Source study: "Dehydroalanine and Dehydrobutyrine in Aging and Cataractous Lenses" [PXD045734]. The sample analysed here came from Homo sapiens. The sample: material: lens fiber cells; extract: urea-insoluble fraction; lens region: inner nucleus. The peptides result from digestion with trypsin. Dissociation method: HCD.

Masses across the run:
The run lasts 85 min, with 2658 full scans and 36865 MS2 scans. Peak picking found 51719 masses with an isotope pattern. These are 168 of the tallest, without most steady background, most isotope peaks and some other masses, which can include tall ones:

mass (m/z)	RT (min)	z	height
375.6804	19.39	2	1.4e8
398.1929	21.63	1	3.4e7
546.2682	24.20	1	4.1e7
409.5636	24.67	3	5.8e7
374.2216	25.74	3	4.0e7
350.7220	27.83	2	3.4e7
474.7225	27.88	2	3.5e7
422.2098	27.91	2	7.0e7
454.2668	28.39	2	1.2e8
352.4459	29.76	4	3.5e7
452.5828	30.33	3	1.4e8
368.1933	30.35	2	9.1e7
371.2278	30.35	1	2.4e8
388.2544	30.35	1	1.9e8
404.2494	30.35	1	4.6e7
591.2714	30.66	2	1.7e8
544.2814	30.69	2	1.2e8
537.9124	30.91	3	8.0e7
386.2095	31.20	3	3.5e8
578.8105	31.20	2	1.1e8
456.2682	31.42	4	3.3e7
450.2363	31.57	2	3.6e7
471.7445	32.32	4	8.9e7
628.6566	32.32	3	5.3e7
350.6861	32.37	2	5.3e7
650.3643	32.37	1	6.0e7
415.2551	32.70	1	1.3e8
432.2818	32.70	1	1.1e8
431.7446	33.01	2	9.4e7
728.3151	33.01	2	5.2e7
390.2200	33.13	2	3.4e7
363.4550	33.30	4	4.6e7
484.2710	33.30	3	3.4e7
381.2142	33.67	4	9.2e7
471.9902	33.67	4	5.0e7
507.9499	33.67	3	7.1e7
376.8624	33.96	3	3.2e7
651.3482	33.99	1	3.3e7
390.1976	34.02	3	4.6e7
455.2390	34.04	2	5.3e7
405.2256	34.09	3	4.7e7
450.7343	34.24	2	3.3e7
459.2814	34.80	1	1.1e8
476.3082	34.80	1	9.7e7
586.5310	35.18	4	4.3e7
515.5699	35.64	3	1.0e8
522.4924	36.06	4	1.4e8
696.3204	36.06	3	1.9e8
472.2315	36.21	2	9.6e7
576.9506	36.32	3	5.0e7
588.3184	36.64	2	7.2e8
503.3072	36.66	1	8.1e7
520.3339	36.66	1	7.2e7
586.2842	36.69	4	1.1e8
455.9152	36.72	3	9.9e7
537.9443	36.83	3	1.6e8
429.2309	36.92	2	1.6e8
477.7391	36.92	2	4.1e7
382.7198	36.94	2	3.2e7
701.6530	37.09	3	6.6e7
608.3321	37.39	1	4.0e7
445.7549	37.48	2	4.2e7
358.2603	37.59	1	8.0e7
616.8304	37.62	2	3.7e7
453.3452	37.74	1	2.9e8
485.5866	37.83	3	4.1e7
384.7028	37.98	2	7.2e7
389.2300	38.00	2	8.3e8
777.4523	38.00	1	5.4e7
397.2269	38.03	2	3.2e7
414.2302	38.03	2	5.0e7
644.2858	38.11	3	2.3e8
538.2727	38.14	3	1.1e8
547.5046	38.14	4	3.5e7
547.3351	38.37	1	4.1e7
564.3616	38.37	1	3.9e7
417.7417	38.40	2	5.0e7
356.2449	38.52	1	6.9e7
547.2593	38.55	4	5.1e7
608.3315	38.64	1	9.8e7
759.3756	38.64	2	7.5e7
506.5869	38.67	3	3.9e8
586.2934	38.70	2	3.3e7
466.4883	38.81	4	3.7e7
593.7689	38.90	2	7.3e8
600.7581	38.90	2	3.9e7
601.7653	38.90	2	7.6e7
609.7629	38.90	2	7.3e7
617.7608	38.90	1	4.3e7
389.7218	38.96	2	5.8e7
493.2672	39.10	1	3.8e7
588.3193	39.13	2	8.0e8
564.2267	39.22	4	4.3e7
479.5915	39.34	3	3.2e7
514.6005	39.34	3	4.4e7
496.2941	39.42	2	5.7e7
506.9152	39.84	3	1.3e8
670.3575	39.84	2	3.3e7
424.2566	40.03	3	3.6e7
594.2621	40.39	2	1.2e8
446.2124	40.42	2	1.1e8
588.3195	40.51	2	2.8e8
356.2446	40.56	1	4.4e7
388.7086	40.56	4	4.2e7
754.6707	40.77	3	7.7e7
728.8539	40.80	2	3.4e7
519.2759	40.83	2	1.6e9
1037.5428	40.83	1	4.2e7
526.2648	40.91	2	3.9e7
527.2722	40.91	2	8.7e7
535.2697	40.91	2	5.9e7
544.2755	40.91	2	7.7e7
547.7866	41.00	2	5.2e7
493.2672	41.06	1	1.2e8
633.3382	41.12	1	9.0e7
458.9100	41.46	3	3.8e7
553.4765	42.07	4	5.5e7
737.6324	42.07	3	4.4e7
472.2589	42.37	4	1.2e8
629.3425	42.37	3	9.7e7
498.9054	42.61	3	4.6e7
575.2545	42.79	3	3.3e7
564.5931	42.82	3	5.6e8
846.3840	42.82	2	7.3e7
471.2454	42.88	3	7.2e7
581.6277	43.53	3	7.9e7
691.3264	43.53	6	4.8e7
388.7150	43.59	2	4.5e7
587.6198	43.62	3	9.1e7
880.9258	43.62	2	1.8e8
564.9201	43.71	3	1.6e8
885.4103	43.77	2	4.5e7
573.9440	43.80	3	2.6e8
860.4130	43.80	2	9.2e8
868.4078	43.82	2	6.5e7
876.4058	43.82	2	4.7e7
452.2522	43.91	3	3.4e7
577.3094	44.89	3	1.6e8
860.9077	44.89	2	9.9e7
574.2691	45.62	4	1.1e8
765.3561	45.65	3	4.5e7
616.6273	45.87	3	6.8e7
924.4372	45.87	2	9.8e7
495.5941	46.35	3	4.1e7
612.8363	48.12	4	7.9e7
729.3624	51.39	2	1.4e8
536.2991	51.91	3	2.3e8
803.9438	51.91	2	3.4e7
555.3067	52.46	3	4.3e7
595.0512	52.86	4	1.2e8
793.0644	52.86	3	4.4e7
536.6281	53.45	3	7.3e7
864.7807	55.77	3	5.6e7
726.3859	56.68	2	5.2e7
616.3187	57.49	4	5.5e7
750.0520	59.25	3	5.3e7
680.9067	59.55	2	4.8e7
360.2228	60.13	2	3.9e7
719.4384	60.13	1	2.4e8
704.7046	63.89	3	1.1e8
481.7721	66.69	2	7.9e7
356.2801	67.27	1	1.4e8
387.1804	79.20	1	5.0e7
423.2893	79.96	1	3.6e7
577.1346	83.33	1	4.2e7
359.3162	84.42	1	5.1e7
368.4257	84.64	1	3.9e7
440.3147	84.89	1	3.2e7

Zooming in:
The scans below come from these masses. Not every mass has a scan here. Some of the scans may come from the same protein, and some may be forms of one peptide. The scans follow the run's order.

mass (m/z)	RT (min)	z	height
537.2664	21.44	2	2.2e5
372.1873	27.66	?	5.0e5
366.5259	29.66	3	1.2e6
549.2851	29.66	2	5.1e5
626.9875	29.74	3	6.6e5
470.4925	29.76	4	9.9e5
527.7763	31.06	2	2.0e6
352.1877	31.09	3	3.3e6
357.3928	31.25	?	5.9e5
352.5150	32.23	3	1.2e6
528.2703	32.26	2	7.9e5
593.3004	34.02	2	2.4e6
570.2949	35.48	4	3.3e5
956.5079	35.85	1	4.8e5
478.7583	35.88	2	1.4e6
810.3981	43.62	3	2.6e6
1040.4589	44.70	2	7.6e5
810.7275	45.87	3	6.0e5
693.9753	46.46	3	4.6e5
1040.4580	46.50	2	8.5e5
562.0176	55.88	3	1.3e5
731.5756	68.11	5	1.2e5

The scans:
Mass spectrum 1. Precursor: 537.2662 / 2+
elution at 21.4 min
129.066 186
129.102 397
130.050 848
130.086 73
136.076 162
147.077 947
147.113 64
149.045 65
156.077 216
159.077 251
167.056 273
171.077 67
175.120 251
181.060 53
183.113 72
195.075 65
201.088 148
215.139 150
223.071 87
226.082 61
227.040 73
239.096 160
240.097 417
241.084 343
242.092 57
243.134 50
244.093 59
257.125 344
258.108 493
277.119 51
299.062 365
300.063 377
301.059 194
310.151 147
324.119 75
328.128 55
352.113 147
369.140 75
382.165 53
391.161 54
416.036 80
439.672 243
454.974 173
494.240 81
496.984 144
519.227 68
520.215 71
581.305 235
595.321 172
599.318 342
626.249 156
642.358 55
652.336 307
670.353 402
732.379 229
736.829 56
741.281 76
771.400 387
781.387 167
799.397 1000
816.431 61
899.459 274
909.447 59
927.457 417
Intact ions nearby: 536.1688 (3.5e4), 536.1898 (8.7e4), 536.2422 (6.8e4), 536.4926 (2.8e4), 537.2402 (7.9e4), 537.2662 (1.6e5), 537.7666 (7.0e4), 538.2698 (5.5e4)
Candidates:
1. EIRAEAEQQ: secure, 99%
Ion assignments:
- b7, 799.397
- y1, 147.077
- y1-NH3, 130.050
- y2-NH3, 258.108
- b8, 927.457
- b6, 670.353
- a7, 771.400
- y2-H2O, 257.125
- b5, 599.318
- b6-H2O, 652.336
- a8, 899.459
- b5-H2O, 581.305
- y1-H2O, 129.066
- b7-H2O, 781.387
- a2, 215.139
- internal AE, 201.088
- b8-H2O, 909.447
- a6, 642.358
- b2, 243.134

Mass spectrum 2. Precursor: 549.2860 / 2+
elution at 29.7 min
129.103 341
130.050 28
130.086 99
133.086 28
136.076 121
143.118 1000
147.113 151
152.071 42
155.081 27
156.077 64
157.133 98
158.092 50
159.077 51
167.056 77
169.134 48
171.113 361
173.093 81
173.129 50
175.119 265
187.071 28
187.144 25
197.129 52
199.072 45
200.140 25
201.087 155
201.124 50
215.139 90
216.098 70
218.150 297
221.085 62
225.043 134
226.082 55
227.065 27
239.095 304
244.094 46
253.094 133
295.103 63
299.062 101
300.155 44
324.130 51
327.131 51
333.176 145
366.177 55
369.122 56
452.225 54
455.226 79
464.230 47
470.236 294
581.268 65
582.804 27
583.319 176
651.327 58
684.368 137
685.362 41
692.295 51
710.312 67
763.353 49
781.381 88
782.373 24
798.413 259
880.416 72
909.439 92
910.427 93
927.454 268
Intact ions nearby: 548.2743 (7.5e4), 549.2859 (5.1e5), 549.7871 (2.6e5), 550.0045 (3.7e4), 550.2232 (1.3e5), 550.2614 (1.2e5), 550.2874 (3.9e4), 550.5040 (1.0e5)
Candidates:
1. GLENTLHDAK: secure, 99%
Ion assignments:
- a2, 143.118
- b2, 171.113
- y1-H2O, 129.103
- y2, 218.150
- y4, 470.236
- y8, 927.454
- y7, 798.413
- y5, 583.319
- y1, 147.113
- y3, 333.176
- y6, 684.368
- internal HD, 253.094
- y1-NH3, 130.086
- y8-NH3, 910.427
- y8-H2O, 909.439
- internal TL, 215.139
- y7-NH3, 781.381
- y8-H2O²⁺, 455.226
- b8, 880.416
- internal NT, 216.098
- internal LHD, 366.177
- internal EN-H2O, 226.082
- y4-H2O, 452.225
- internal TL-H2O, 197.129
- internal HDA, 324.130
- internal DA-CO, 159.077
- y2-NH3, 201.124
- y8²⁺, 464.230
- internal EN, 244.094
- b3, 300.155
- internal DA, 187.071
- y2-H2O, 200.140
- internal TL-CO, 187.144

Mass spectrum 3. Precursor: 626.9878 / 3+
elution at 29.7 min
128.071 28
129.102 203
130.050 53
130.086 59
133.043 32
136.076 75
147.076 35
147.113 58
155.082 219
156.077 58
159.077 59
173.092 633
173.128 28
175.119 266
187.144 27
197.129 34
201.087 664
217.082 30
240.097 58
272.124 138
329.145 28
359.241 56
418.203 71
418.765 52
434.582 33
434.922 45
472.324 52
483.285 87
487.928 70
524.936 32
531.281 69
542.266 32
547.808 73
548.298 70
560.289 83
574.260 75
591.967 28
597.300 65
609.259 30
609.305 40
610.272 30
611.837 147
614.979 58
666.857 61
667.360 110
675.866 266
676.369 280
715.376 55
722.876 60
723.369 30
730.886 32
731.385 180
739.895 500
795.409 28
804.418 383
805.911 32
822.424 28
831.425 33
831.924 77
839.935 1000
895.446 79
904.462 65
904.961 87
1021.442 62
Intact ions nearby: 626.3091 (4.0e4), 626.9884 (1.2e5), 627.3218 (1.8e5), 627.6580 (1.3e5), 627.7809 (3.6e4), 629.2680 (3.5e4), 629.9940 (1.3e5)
Candidates:
1. AEAEQQQQ(+0.98)ERAHLLAR: probable, 95%
Ion assignments:
- y14²⁺, 839.935
- b2, 201.087
- a2, 173.092
- y12²⁺, 739.895
- y13²⁺, 804.418
- y11²⁺+i, 676.369
- y11²⁺, 675.866
- y1, 175.119
- y12-NH3²⁺, 731.385
- y10²⁺, 611.837
- b3, 272.124
- y8²⁺, 483.285
- y15²⁺+i, 904.961
- y14³⁺, 560.289
- y15-H2O²⁺, 895.446
- y9²⁺, 547.808
- y15²⁺, 904.462
- y11-H2O²⁺, 666.857
- y3, 359.241
- y7²⁺, 418.765
- y4, 472.324
- y14-NH3²⁺, 831.425
- y12-H2O²⁺, 730.886
- internal AEQ, 329.145
- y13-H2O²⁺, 795.409

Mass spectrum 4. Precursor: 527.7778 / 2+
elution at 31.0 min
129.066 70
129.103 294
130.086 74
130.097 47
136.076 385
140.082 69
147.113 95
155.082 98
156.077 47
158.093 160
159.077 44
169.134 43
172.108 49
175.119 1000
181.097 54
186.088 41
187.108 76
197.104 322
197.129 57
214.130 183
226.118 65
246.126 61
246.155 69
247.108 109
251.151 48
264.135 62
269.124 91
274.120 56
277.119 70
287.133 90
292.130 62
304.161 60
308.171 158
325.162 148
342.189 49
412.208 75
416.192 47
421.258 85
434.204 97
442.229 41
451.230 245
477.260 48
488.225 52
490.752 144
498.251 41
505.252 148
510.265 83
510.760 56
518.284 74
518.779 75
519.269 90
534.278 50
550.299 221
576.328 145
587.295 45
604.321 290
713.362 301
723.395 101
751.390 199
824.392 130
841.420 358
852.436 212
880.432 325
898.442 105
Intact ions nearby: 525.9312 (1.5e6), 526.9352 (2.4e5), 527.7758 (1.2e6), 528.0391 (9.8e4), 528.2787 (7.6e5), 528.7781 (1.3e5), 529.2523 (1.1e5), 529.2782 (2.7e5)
Candidates:
1. GRQYVFER: secure, 99%
Ion assignments:
- y1, 175.119
- immonium Y, 136.076
- y6, 841.420
- b7, 880.432
- b2-NH3, 197.104
- y5, 713.362
- b5, 604.321
- y3, 451.230
- y4, 550.299
- a7, 852.436
- b6, 751.390
- b2, 214.130
- y1-NH3, 158.093
- b3-NH3, 325.162
- b4, 505.252
- a5, 576.328
- y7-NH3²⁺, 490.752
- y6-NH3, 824.392
- a6, 723.395
- y3-NH3, 434.204
- y2-NH3, 287.133
- y6-H2O²⁺, 412.208
- internal FE, 277.119
- internal QY, 292.130
- internal QY-CO, 264.135
- y2, 304.161
- b4-NH3, 488.225
- b3, 342.189
- a4, 477.260
- b5-NH3, 587.295

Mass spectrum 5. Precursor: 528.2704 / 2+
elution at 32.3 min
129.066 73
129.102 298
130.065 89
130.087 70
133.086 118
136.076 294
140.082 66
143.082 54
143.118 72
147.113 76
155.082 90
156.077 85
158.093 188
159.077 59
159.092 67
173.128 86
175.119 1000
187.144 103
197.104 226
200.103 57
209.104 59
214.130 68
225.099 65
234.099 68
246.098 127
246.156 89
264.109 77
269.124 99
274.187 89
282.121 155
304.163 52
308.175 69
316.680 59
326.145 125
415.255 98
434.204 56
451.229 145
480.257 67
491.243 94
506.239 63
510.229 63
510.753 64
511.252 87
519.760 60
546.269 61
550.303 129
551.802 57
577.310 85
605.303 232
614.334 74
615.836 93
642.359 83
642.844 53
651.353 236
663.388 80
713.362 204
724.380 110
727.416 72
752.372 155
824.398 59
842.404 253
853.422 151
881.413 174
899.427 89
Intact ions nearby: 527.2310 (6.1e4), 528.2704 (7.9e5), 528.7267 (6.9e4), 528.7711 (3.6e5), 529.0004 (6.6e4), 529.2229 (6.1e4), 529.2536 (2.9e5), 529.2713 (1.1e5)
Against scan 4, the neutral mass is about 0.99 Da heavier. Shared peaks include that scan's b2, y1, y2, y3, y4 and y5. Shifted by that mass: that scan's b4 to 506.239, b5 to 605.303, b6 to 752.372, b7 to 881.413, y6 to 842.404.
Candidates:
1. GRQ(+0.98)YVFER: secure, 99%
Ion assignments:
- y1, 175.119
- immonium Y, 136.076
- y6, 842.404
- b5, 605.303
- b2-NH3, 197.104
- y5, 713.362
- y1-NH3, 158.093
- b7, 881.413
- b6, 752.372
- a7, 853.422
- y3, 451.229
- y4, 550.303
- b3-NH3, 326.145
- a6, 724.380
- y7-NH3²⁺, 491.243
- a5, 577.310
- b2, 214.130
- b4, 506.239
- prec-NH3²⁺, 519.760
- y6-H2O, 824.398
- y3-NH3, 434.204
- y2, 304.163

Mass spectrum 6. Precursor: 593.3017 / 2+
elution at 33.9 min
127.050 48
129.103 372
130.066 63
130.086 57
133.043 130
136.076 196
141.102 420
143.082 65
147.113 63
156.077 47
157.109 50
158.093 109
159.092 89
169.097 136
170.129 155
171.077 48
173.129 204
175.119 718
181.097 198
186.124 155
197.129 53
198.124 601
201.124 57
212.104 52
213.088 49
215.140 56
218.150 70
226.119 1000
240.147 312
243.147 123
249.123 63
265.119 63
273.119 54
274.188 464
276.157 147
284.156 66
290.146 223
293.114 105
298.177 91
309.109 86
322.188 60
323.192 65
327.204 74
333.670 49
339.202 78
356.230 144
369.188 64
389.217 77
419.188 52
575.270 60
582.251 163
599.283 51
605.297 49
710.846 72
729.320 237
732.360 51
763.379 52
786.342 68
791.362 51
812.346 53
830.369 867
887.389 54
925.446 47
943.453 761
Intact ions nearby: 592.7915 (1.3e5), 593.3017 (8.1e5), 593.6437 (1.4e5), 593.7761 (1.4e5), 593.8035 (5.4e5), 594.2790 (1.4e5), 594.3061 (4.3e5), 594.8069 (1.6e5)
Candidates:
1. (+57.02)-GKITFYEDR: uncertain, 40%
2. GK(+57.02)ITFYEDR: outside chance, 30%
Ion assignments for the first candidate:
- b2-NH3, 226.119
- y6, 830.369
- y7, 943.453
- y1, 175.119
- y5, 729.320
- y2, 290.146
- immonium Y, 136.076
- y4, 582.251
- b3, 356.230
- b2, 243.147
- y1-NH3, 158.093
- internal YE, 293.114
- b3-NH3, 339.202
- internal TF, 249.123
- internal YE-CO, 265.119
- internal IT, 215.140
- y2-NH3, 273.119
- internal IT-H2O, 197.129
- y3, 419.188
- y1-H2O, 157.109
- y7-H2O, 925.446

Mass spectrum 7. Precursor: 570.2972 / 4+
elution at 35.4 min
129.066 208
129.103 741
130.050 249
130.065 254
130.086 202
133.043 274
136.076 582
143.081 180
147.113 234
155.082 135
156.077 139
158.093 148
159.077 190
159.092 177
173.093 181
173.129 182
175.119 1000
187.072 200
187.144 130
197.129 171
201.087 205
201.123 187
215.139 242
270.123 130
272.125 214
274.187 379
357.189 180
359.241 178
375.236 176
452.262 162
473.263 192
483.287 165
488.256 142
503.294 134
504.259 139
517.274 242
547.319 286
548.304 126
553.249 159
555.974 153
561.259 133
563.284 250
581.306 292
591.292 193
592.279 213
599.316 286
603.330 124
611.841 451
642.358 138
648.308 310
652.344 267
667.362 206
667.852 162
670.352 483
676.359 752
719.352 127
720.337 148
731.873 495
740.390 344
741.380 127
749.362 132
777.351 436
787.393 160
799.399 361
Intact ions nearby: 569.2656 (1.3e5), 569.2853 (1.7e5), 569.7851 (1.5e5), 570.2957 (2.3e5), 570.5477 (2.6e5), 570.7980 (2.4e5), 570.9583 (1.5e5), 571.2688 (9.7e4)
Relative to scan 3, this peptide measures about 399.22 Da heavier. Recurring here: scan 3's y1, y3, y8²⁺ and y10²⁺.
Candidates:
1. EIRAEAEQQ(+0.98)Q(+0.98)QERAHLLAR: probable, 85%
2. EIRAEAEQQ(+0.98)QQ(+0.98)ERAHLLAR: outside chance, 10%
Ion assignments for the first candidate:
- y1, 175.119
- y11²⁺, 676.359
- y12-NH3²⁺, 731.873
- b6, 670.352
- y10²⁺, 611.841
- b7, 799.399
- y12²⁺, 740.390
- b5-H2O, 581.306
- y9²⁺, 547.319
- b5, 599.316
- b6-H2O, 652.344
- a2, 215.139
- internal AEA, 272.125
- y11-H2O²⁺, 667.362
- internal AE, 201.087
- internal AE-CO, 173.093
- internal RAE, 357.189
- y3, 359.241
- y8²⁺, 483.287
- b4-H2O, 452.262
- y11-NH3²⁺, 667.852
- y1-NH3, 158.093
- a6, 642.358
- y10-NH3²⁺, 603.330

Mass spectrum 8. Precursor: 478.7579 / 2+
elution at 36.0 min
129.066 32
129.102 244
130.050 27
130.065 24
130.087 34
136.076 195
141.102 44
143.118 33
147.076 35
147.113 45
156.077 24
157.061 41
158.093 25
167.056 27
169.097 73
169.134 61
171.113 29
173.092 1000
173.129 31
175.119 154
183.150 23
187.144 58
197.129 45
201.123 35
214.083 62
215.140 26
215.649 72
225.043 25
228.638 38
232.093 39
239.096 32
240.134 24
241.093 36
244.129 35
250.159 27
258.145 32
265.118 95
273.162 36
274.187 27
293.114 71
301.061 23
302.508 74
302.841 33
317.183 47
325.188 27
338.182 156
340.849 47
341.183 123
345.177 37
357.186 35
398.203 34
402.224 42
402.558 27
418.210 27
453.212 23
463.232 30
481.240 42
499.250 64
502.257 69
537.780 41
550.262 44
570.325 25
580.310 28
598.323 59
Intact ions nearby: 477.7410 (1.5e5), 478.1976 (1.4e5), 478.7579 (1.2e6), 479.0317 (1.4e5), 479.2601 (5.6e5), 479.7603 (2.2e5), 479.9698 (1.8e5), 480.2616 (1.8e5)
Candidates:
1. SSGLATVPAPG: secure, 99%
Ion assignments:
- y2, 173.092
- y4, 341.183
- b6-H2O, 499.250
- b3-H2O, 214.083
- b7-H2O, 598.323
- a4, 317.183
- b2-H2O, 157.061
- b3, 232.093
- b4, 345.177
- a2, 147.076
- y3, 244.129
- b5-H2O, 398.203
- internal SGL, 258.145
- internal SGL-H2O, 240.134

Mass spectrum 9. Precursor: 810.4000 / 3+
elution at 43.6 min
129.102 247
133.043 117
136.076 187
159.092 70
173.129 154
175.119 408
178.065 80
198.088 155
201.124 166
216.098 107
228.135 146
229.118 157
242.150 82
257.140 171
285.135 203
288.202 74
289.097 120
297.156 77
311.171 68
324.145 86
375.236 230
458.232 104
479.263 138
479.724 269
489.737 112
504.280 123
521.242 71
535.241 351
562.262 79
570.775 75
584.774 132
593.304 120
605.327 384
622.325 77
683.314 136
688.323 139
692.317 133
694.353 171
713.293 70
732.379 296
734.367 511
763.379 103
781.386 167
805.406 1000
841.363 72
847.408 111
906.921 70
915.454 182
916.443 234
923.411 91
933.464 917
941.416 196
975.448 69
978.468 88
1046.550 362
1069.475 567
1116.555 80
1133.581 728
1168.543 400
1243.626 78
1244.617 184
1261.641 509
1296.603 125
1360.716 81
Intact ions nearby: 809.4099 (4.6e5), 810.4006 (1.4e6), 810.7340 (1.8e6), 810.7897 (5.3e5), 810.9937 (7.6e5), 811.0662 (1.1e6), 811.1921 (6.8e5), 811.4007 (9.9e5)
Candidates:
1. VELHNTSC(+57.02)QVQSLQAETESLR: secure, 99%
Ion assignments:
- y7, 805.406
- y8, 933.464
- y10, 1133.581
- b9, 1069.475
- y6, 734.367
- y11, 1261.641
- y1, 175.119
- b10, 1168.543
- y5, 605.327
- y9, 1046.550
- b9²⁺, 535.241
- y8-NH3, 916.443
- y3, 375.236
- b8, 941.416
- y11-NH3, 1244.617
- y8-H2O, 915.454
- b6, 694.353
- b7, 781.386
- a2, 201.124
- b2, 229.118
- internal NT-H2O, 198.088
- internal QV, 228.135
- b4, 479.263
- b12-H2O²⁺, 683.314
- b12²⁺, 692.317
- b10²⁺, 584.774
- b11, 1296.603
- y4, 504.280
- internal C(+57.02)Q, 289.097
- b5, 593.304
- immonium C(cam), 133.043
- internal NT, 216.098
- y8-H2O²⁺, 458.232
- b7-H2O, 763.379
- b8-H2O, 923.411
- internal LQ, 242.150
- y12, 1360.716
- y10-NH3, 1116.555
- y11-H2O, 1243.626
- b5²⁺, 297.156
- y2, 288.202

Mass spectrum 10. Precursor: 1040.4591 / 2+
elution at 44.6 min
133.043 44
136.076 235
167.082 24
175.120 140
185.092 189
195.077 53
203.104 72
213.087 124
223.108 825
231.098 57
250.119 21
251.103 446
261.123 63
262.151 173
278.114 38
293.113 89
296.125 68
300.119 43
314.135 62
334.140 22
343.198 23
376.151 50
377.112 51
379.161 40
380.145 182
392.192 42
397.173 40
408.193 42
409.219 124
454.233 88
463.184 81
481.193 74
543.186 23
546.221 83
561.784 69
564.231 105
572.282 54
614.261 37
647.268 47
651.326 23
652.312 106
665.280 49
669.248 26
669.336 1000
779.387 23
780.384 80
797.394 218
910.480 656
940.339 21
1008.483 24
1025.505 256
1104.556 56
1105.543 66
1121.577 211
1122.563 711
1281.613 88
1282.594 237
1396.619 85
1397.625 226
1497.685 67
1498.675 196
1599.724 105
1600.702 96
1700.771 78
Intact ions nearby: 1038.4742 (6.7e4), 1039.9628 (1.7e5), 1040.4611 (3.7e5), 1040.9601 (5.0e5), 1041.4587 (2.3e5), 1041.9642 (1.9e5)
Candidates:
1. SYETTTDC(+57.02)PN(+0.98)LQPYFSR: secure, 99%
Ion assignments:
- y5, 669.336
- a2, 223.108
- y9, 1122.563
- y7, 910.480
- b2, 251.103
- y8, 1025.505
- y10, 1282.594
- immonium Y, 136.076
- y11, 1397.625
- y6, 797.394
- y12, 1498.675
- internal PN(+0.98)-CO, 185.092
- b3, 380.145
- y2, 262.151
- y1, 175.120
- internal PN(+0.98), 213.087
- y3, 409.219
- y5-NH3, 652.312
- y13, 1599.724
- b5-H2O, 564.231
- internal YE, 293.113
- internal PN(+0.98)LQ, 454.233
- b4-H2O, 463.184
- y14, 1700.771
- b4, 481.193
- internal TT, 203.104
- y9²⁺, 561.784
- y9-NH3, 1105.543
- internal PY, 261.123
- internal ET, 231.098
- y9-H2O, 1104.556
- y4, 572.282
- internal TDC(+57.02), 377.112
- b6-H2O, 665.280
- immonium C(cam), 133.043
- y3-NH3, 392.192
- internal PYF, 408.193
- y8-NH3, 1008.483
- y5-H2O, 651.326
- y6-H2O, 779.387
- b8-H2O, 940.339

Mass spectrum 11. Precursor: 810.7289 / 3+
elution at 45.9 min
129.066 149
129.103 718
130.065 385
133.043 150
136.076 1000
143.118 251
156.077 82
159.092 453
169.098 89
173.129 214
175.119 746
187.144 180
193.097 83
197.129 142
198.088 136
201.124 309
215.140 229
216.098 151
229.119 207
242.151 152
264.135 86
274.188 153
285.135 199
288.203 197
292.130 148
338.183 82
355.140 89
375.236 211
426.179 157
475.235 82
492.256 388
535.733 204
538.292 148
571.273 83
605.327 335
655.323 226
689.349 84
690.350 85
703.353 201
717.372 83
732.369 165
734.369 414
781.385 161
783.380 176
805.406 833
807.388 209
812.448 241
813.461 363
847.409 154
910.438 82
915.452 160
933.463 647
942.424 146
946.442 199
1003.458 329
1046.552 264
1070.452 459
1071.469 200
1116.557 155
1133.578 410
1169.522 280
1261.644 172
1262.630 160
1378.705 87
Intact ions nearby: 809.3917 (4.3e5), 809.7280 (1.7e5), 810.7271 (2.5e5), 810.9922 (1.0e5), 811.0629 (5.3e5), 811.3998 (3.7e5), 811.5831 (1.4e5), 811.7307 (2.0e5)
Relative to scan 9, the neutral mass is about 0.99 Da heavier. The peaks in common include that scan's y3, y5, y6, y7, y8, y9, y10 and y11. Shifted by that mass, divided by the ion's charge: scan 9's b9 to 1070.452, b9²⁺ to 535.733, b10 to 1169.522.
Candidates:
1. VELHNTSC(+57.02)Q(+0.98)VQSLQAETESLR: probable, 85%
2. VELHN(+0.98)TSC(+57.02)QVQSLQAETESLR: outside chance, 10%
Ion assignments for the first candidate:
- y7, 805.406
- y1, 175.119
- y8, 933.463
- b9, 1070.452
- y6, 734.369
- y10, 1133.578
- y5, 605.327
- a2, 201.124
- b10, 1169.522
- y9, 1046.552
- y3, 375.236
- b2, 229.119
- b9²⁺, 535.733
- y2, 288.203
- y11, 1261.644
- b7, 781.385
- y8-H2O, 915.452
- y10-NH3, 1116.557
- internal LQ, 242.151
- internal NT, 216.098
- immonium C(cam), 133.043
- internal NT-H2O, 198.088
- y16-H2O²⁺, 910.438

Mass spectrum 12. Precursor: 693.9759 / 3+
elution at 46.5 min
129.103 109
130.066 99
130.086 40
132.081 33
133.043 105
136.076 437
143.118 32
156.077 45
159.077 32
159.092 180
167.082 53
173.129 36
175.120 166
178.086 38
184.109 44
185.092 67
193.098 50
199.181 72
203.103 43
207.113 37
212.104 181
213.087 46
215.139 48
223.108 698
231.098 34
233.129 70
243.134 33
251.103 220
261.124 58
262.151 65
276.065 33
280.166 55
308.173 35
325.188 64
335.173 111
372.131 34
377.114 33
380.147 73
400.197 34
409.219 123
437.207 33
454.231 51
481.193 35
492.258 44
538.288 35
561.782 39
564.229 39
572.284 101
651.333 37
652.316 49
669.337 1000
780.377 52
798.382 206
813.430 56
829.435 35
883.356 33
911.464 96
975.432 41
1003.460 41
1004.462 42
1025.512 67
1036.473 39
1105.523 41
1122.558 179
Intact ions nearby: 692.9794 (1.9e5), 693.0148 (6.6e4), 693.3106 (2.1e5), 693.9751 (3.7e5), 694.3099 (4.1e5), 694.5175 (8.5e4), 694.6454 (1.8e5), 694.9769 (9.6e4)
The same neutral mass as scan 10, in a different charge state, but 2 min later. A modification may sit on another residue here, which would move the fragments between the two sites. The peaks in common include scan 10's y1, y2, y3, y4, y5, y8, y9 and y9²⁺.
Candidates:
1. SYETTTDC(+57.02)PNLQ(+0.98)PYFSR: secure, 99%
Ion assignments:
- y5, 669.337
- a2, 223.108
- immonium Y, 136.076
- b2, 251.103
- y6, 798.382
- internal PN, 212.104
- y9, 1122.558
- y1, 175.120
- y3, 409.219
- y5²⁺, 335.173
- immonium C(cam), 133.043
- y4, 572.284
- y7, 911.464
- b3, 380.147
- internal PY-CO, 233.129
- internal TT-H2O, 185.092
- y8, 1025.512
- y2, 262.151
- internal PNL, 325.188
- internal PY, 261.124
- y6-H2O, 780.377
- internal PNLQ(+0.98), 454.231
- y5-NH3, 652.316
- internal LQ(+0.98)-CO, 215.139
- internal ET-H2O, 213.087
- internal PN-CO, 184.109
- internal TT, 203.103
- y9-NH3, 1105.523
- y9²⁺, 561.782
- b5-H2O, 564.229
- y5-H2O, 651.333
- b4, 481.193
- internal ET, 231.098
- internal C(+57.02)PN, 372.131
- internal TDC(+57.02), 377.114
- internal LQ(+0.98), 243.134
- internal DC(+57.02), 276.065

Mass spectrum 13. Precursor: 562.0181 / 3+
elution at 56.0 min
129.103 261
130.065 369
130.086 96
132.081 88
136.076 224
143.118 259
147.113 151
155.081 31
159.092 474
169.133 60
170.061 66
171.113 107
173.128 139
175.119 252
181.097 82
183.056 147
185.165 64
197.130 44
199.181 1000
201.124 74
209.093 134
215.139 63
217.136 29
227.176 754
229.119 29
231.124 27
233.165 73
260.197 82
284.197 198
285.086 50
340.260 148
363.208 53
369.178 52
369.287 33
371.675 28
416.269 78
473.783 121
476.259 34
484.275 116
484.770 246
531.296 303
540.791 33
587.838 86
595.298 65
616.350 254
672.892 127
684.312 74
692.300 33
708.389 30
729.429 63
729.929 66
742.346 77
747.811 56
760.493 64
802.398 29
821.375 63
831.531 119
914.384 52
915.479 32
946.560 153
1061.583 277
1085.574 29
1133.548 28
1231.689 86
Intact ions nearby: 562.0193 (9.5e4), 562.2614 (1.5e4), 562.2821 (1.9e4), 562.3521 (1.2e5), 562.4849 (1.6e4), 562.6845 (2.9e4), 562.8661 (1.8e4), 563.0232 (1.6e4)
Candidates:
1. ILLLGLDN(+0.98)AGKTTLLK: secure, 99%
Ion assignments:
- a2, 199.181
- b2, 227.176
- y10²⁺, 531.296
- y10, 1061.583
- y1-H2O, 129.103
- internal LG-CO, 143.118
- y12²⁺, 616.350
- internal LLG, 284.197
- y9, 946.560
- y1, 147.113
- b3, 340.260
- y13²⁺, 672.892
- y9²⁺, 473.783
- y8, 831.531
- internal LG, 171.113
- y1-NH3, 130.086
- y11²⁺, 587.838
- y12, 1231.689
- y2, 260.197
- y8²⁺, 416.269
- internal LD-CO, 201.124
- y14²⁺+i, 729.929
- y7, 760.493
- internal TL, 215.139
- y14²⁺, 729.429
- internal TL-H2O, 197.130
- internal LD, 229.119

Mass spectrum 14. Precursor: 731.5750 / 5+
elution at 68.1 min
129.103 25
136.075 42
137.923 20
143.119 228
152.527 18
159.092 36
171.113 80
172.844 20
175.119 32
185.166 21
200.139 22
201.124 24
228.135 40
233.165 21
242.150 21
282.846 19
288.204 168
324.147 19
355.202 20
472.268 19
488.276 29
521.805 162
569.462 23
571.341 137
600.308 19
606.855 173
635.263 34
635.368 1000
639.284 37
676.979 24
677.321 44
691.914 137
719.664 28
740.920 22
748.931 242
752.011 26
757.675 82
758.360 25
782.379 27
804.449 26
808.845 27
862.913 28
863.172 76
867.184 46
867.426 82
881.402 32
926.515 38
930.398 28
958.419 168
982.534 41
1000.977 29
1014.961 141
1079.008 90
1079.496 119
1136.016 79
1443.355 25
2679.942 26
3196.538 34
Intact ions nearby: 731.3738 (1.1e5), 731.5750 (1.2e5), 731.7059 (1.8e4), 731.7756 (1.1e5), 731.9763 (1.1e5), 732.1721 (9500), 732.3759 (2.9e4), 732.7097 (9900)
Candidates:
1. GLEN(+0.98)TLHDAKHWHDMELQNLGAVVGRLEAELR at M+1: probable, 90%
Ion assignments:
- y12²⁺, 635.368
- y14²⁺, 748.931
- a2, 143.119
- y11²⁺, 606.855
- b16²⁺, 958.419
- y2, 288.204
- y9²⁺, 521.805
- b17²⁺, 1014.961
- y13²⁺, 691.914
- y10²⁺, 571.341
- b18²⁺, 1079.008
- b19³⁺, 757.675
- b2, 171.113
- b19²⁺, 1136.016
- internal NL, 228.135
- y8-NH3, 926.515
- b16³⁺, 639.284
- immonium W, 159.092
- y1, 175.119
- b8, 881.402
- y4, 488.276
- b18³⁺, 719.664
- y15-NH3²⁺, 804.449
- b17³⁺, 676.979
- internal AK, 200.139
- internal LQ, 242.150
- y8²⁺, 472.268
- y5-NH3, 600.308
- internal HW, 324.147

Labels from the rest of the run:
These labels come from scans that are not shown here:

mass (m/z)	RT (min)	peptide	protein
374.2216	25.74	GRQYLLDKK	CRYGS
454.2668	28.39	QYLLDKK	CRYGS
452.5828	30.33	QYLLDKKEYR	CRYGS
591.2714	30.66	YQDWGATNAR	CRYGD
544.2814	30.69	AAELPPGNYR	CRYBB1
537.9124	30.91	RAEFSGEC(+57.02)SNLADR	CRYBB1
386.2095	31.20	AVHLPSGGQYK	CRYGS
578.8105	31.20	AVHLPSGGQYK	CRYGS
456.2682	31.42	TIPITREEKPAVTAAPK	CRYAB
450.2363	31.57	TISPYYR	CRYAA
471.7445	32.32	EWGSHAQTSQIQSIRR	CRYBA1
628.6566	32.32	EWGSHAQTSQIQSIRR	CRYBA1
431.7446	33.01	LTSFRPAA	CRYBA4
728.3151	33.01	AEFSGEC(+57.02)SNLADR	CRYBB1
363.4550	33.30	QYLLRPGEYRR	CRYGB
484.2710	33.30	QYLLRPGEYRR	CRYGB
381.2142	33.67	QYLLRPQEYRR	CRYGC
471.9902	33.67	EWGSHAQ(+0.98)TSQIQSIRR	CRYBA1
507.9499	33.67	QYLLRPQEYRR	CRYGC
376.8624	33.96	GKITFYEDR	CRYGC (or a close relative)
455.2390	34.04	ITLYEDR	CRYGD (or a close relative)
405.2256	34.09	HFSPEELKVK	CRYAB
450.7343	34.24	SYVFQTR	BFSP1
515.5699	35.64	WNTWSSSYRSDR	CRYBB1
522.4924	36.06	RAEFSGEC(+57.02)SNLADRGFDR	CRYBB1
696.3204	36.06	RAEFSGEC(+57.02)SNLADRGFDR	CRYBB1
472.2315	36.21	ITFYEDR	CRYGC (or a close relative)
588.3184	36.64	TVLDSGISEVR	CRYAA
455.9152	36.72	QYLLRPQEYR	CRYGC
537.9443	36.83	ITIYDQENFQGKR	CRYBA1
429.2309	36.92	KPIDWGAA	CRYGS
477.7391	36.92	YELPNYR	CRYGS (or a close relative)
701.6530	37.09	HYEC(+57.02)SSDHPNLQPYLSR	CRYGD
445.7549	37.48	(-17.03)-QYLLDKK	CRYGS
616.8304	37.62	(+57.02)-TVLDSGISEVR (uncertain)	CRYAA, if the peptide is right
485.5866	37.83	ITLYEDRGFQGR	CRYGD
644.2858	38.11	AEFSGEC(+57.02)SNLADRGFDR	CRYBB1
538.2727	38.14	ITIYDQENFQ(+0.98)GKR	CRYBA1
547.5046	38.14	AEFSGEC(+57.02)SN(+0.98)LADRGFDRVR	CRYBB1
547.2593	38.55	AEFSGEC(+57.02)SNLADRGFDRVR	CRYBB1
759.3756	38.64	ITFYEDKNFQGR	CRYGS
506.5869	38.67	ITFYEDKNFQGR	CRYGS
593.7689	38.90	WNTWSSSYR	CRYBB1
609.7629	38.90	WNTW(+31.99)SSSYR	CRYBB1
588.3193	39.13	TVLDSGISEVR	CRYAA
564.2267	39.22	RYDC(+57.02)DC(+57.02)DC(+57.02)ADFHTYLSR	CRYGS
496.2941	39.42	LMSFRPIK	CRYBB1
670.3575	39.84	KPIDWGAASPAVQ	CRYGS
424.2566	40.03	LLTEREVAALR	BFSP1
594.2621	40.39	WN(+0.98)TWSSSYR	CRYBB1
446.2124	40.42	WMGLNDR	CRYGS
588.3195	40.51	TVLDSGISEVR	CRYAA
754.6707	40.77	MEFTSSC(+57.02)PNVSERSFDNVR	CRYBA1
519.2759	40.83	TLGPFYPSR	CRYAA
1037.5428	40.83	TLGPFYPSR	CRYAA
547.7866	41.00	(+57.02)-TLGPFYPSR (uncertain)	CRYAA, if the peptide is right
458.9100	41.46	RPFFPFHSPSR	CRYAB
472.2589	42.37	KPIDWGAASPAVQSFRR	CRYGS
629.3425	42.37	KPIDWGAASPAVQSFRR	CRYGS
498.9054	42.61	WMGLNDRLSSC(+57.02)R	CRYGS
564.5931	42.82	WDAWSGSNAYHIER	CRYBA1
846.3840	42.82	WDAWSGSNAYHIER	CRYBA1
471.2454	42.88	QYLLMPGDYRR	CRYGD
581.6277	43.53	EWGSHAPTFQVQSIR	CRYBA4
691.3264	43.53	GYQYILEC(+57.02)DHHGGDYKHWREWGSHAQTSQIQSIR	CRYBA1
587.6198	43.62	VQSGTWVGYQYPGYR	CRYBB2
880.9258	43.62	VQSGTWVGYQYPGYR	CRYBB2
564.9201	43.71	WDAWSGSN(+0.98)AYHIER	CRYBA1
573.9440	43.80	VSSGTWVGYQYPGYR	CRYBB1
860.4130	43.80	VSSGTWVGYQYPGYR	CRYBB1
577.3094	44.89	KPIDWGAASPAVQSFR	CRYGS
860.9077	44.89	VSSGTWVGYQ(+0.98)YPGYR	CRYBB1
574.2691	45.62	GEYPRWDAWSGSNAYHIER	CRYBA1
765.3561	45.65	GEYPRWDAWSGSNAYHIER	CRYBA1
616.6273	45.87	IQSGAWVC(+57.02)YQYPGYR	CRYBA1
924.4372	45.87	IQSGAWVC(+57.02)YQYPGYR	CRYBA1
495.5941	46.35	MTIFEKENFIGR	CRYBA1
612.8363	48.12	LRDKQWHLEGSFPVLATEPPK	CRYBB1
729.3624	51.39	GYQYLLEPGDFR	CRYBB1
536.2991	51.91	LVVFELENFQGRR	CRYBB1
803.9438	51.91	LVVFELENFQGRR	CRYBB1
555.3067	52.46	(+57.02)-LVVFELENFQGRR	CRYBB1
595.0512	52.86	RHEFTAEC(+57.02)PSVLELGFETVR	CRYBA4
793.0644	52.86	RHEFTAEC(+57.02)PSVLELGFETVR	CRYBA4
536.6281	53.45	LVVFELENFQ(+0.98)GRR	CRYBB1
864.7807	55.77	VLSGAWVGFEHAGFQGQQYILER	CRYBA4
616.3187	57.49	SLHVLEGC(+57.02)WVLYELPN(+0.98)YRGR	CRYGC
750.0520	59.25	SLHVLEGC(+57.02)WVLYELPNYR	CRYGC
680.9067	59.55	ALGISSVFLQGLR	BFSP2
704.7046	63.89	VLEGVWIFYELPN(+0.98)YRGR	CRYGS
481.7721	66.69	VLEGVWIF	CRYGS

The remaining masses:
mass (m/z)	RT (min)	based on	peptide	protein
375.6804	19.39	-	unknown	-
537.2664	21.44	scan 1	EIRAEAEQQ	BFSP2
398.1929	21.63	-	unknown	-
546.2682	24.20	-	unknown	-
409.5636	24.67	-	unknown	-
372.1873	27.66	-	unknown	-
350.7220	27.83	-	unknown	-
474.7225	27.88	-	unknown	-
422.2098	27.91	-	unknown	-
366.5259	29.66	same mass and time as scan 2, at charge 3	GLENTLHDAK	BFSP2
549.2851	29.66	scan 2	GLENTLHDAK	BFSP2
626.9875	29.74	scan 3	AEAEQQQQ(+0.98)ERAHLLAR	BFSP2
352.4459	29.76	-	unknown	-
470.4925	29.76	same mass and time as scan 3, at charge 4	AEAEQQQQ(+0.98)ERAHLLAR	BFSP2
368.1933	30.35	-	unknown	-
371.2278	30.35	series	likely an ethoxylated polymer, one of a series with steps of C2H4O	-
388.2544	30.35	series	likely an ethoxylated polymer, one of a series with steps of C2H4O	-
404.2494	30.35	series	likely an ethoxylated polymer, one of a series with steps of C2H4O	-
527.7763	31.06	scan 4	GRQYVFER	CRYBB3
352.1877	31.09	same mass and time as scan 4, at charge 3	GRQYVFER	CRYBB3
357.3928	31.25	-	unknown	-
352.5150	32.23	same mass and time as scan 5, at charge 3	GRQ(+0.98)YVFER	CRYBB3
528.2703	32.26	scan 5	GRQ(+0.98)YVFER	CRYBB3
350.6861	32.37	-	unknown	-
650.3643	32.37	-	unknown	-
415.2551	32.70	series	likely an ethoxylated polymer, one of a series with steps of C2H4O	-
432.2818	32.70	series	likely an ethoxylated polymer, one of a series with steps of C2H4O	-
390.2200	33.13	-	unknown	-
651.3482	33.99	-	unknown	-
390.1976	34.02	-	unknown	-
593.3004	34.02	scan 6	(+57.02)-GKITFYEDR (only a guess)	CRYGC (or a close relative), if the peptide is right
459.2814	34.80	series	likely an ethoxylated polymer, one of a series with steps of C2H4O	-
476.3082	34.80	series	likely an ethoxylated polymer, one of a series with steps of C2H4O	-
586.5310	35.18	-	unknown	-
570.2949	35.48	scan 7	EIRAEAEQQ(+0.98)Q(+0.98)QERAHLLAR (site uncertain)	BFSP2
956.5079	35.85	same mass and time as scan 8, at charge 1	SSGLATVPAPG	BFSP2
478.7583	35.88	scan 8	SSGLATVPAPG	BFSP2
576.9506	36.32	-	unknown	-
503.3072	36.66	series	likely an ethoxylated polymer, one of a series with steps of C2H4O	-
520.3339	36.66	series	likely an ethoxylated polymer, one of a series with steps of C2H4O	-
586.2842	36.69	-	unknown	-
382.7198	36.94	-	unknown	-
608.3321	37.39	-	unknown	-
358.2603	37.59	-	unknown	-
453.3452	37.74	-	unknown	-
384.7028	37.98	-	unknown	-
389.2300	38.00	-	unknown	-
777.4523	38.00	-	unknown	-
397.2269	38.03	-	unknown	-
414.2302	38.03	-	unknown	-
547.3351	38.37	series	likely an ethoxylated polymer, one of a series with steps of C2H4O	-
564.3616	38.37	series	likely an ethoxylated polymer, one of a series with steps of C2H4O	-
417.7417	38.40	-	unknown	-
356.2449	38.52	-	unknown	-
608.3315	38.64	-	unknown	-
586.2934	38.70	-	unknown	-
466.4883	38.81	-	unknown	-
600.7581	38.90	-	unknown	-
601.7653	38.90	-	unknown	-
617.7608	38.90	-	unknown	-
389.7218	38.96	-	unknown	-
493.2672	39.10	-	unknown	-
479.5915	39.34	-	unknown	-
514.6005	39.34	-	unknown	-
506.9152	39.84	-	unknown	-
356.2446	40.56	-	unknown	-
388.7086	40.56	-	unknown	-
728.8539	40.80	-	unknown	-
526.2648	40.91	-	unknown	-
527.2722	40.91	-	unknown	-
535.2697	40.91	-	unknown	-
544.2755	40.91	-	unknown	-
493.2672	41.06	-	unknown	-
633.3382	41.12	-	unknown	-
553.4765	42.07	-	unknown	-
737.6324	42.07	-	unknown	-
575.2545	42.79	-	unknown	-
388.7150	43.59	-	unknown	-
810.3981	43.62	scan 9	VELHNTSC(+57.02)QVQSLQAETESLR	BFSP2
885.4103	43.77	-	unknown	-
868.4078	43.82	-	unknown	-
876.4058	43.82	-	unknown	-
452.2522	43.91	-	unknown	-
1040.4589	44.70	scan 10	SYETTTDC(+57.02)PN(+0.98)LQPYFSR	CRYGC
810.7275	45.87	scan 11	VELHNTSC(+57.02)Q(+0.98)VQSLQAETESLR (site uncertain)	BFSP2
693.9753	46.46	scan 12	SYETTTDC(+57.02)PNLQ(+0.98)PYFSR	CRYGC
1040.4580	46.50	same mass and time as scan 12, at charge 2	SYETTTDC(+57.02)PNLQ(+0.98)PYFSR	CRYGC
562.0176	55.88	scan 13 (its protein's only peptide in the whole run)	ILLLGLDN(+0.98)AGKTTLLK	ARL3 (rests on one peptide)
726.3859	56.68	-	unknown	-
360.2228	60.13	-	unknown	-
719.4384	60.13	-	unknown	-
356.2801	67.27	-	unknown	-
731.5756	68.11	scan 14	GLEN(+0.98)TLHDAKHWHDMELQNLGAVVGRLEAELR at M+1	BFSP2
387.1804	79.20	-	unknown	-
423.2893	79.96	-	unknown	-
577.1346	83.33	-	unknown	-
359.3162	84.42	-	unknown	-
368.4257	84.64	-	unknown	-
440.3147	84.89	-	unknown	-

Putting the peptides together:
- Scans 1, 2, 3, 7, 8, 9, 11 and 14: 7 peptides of Phakinin (BFSP2, Q13515). These scans cover residues 90-100, 319-339 and 344-394 of its 415 residues.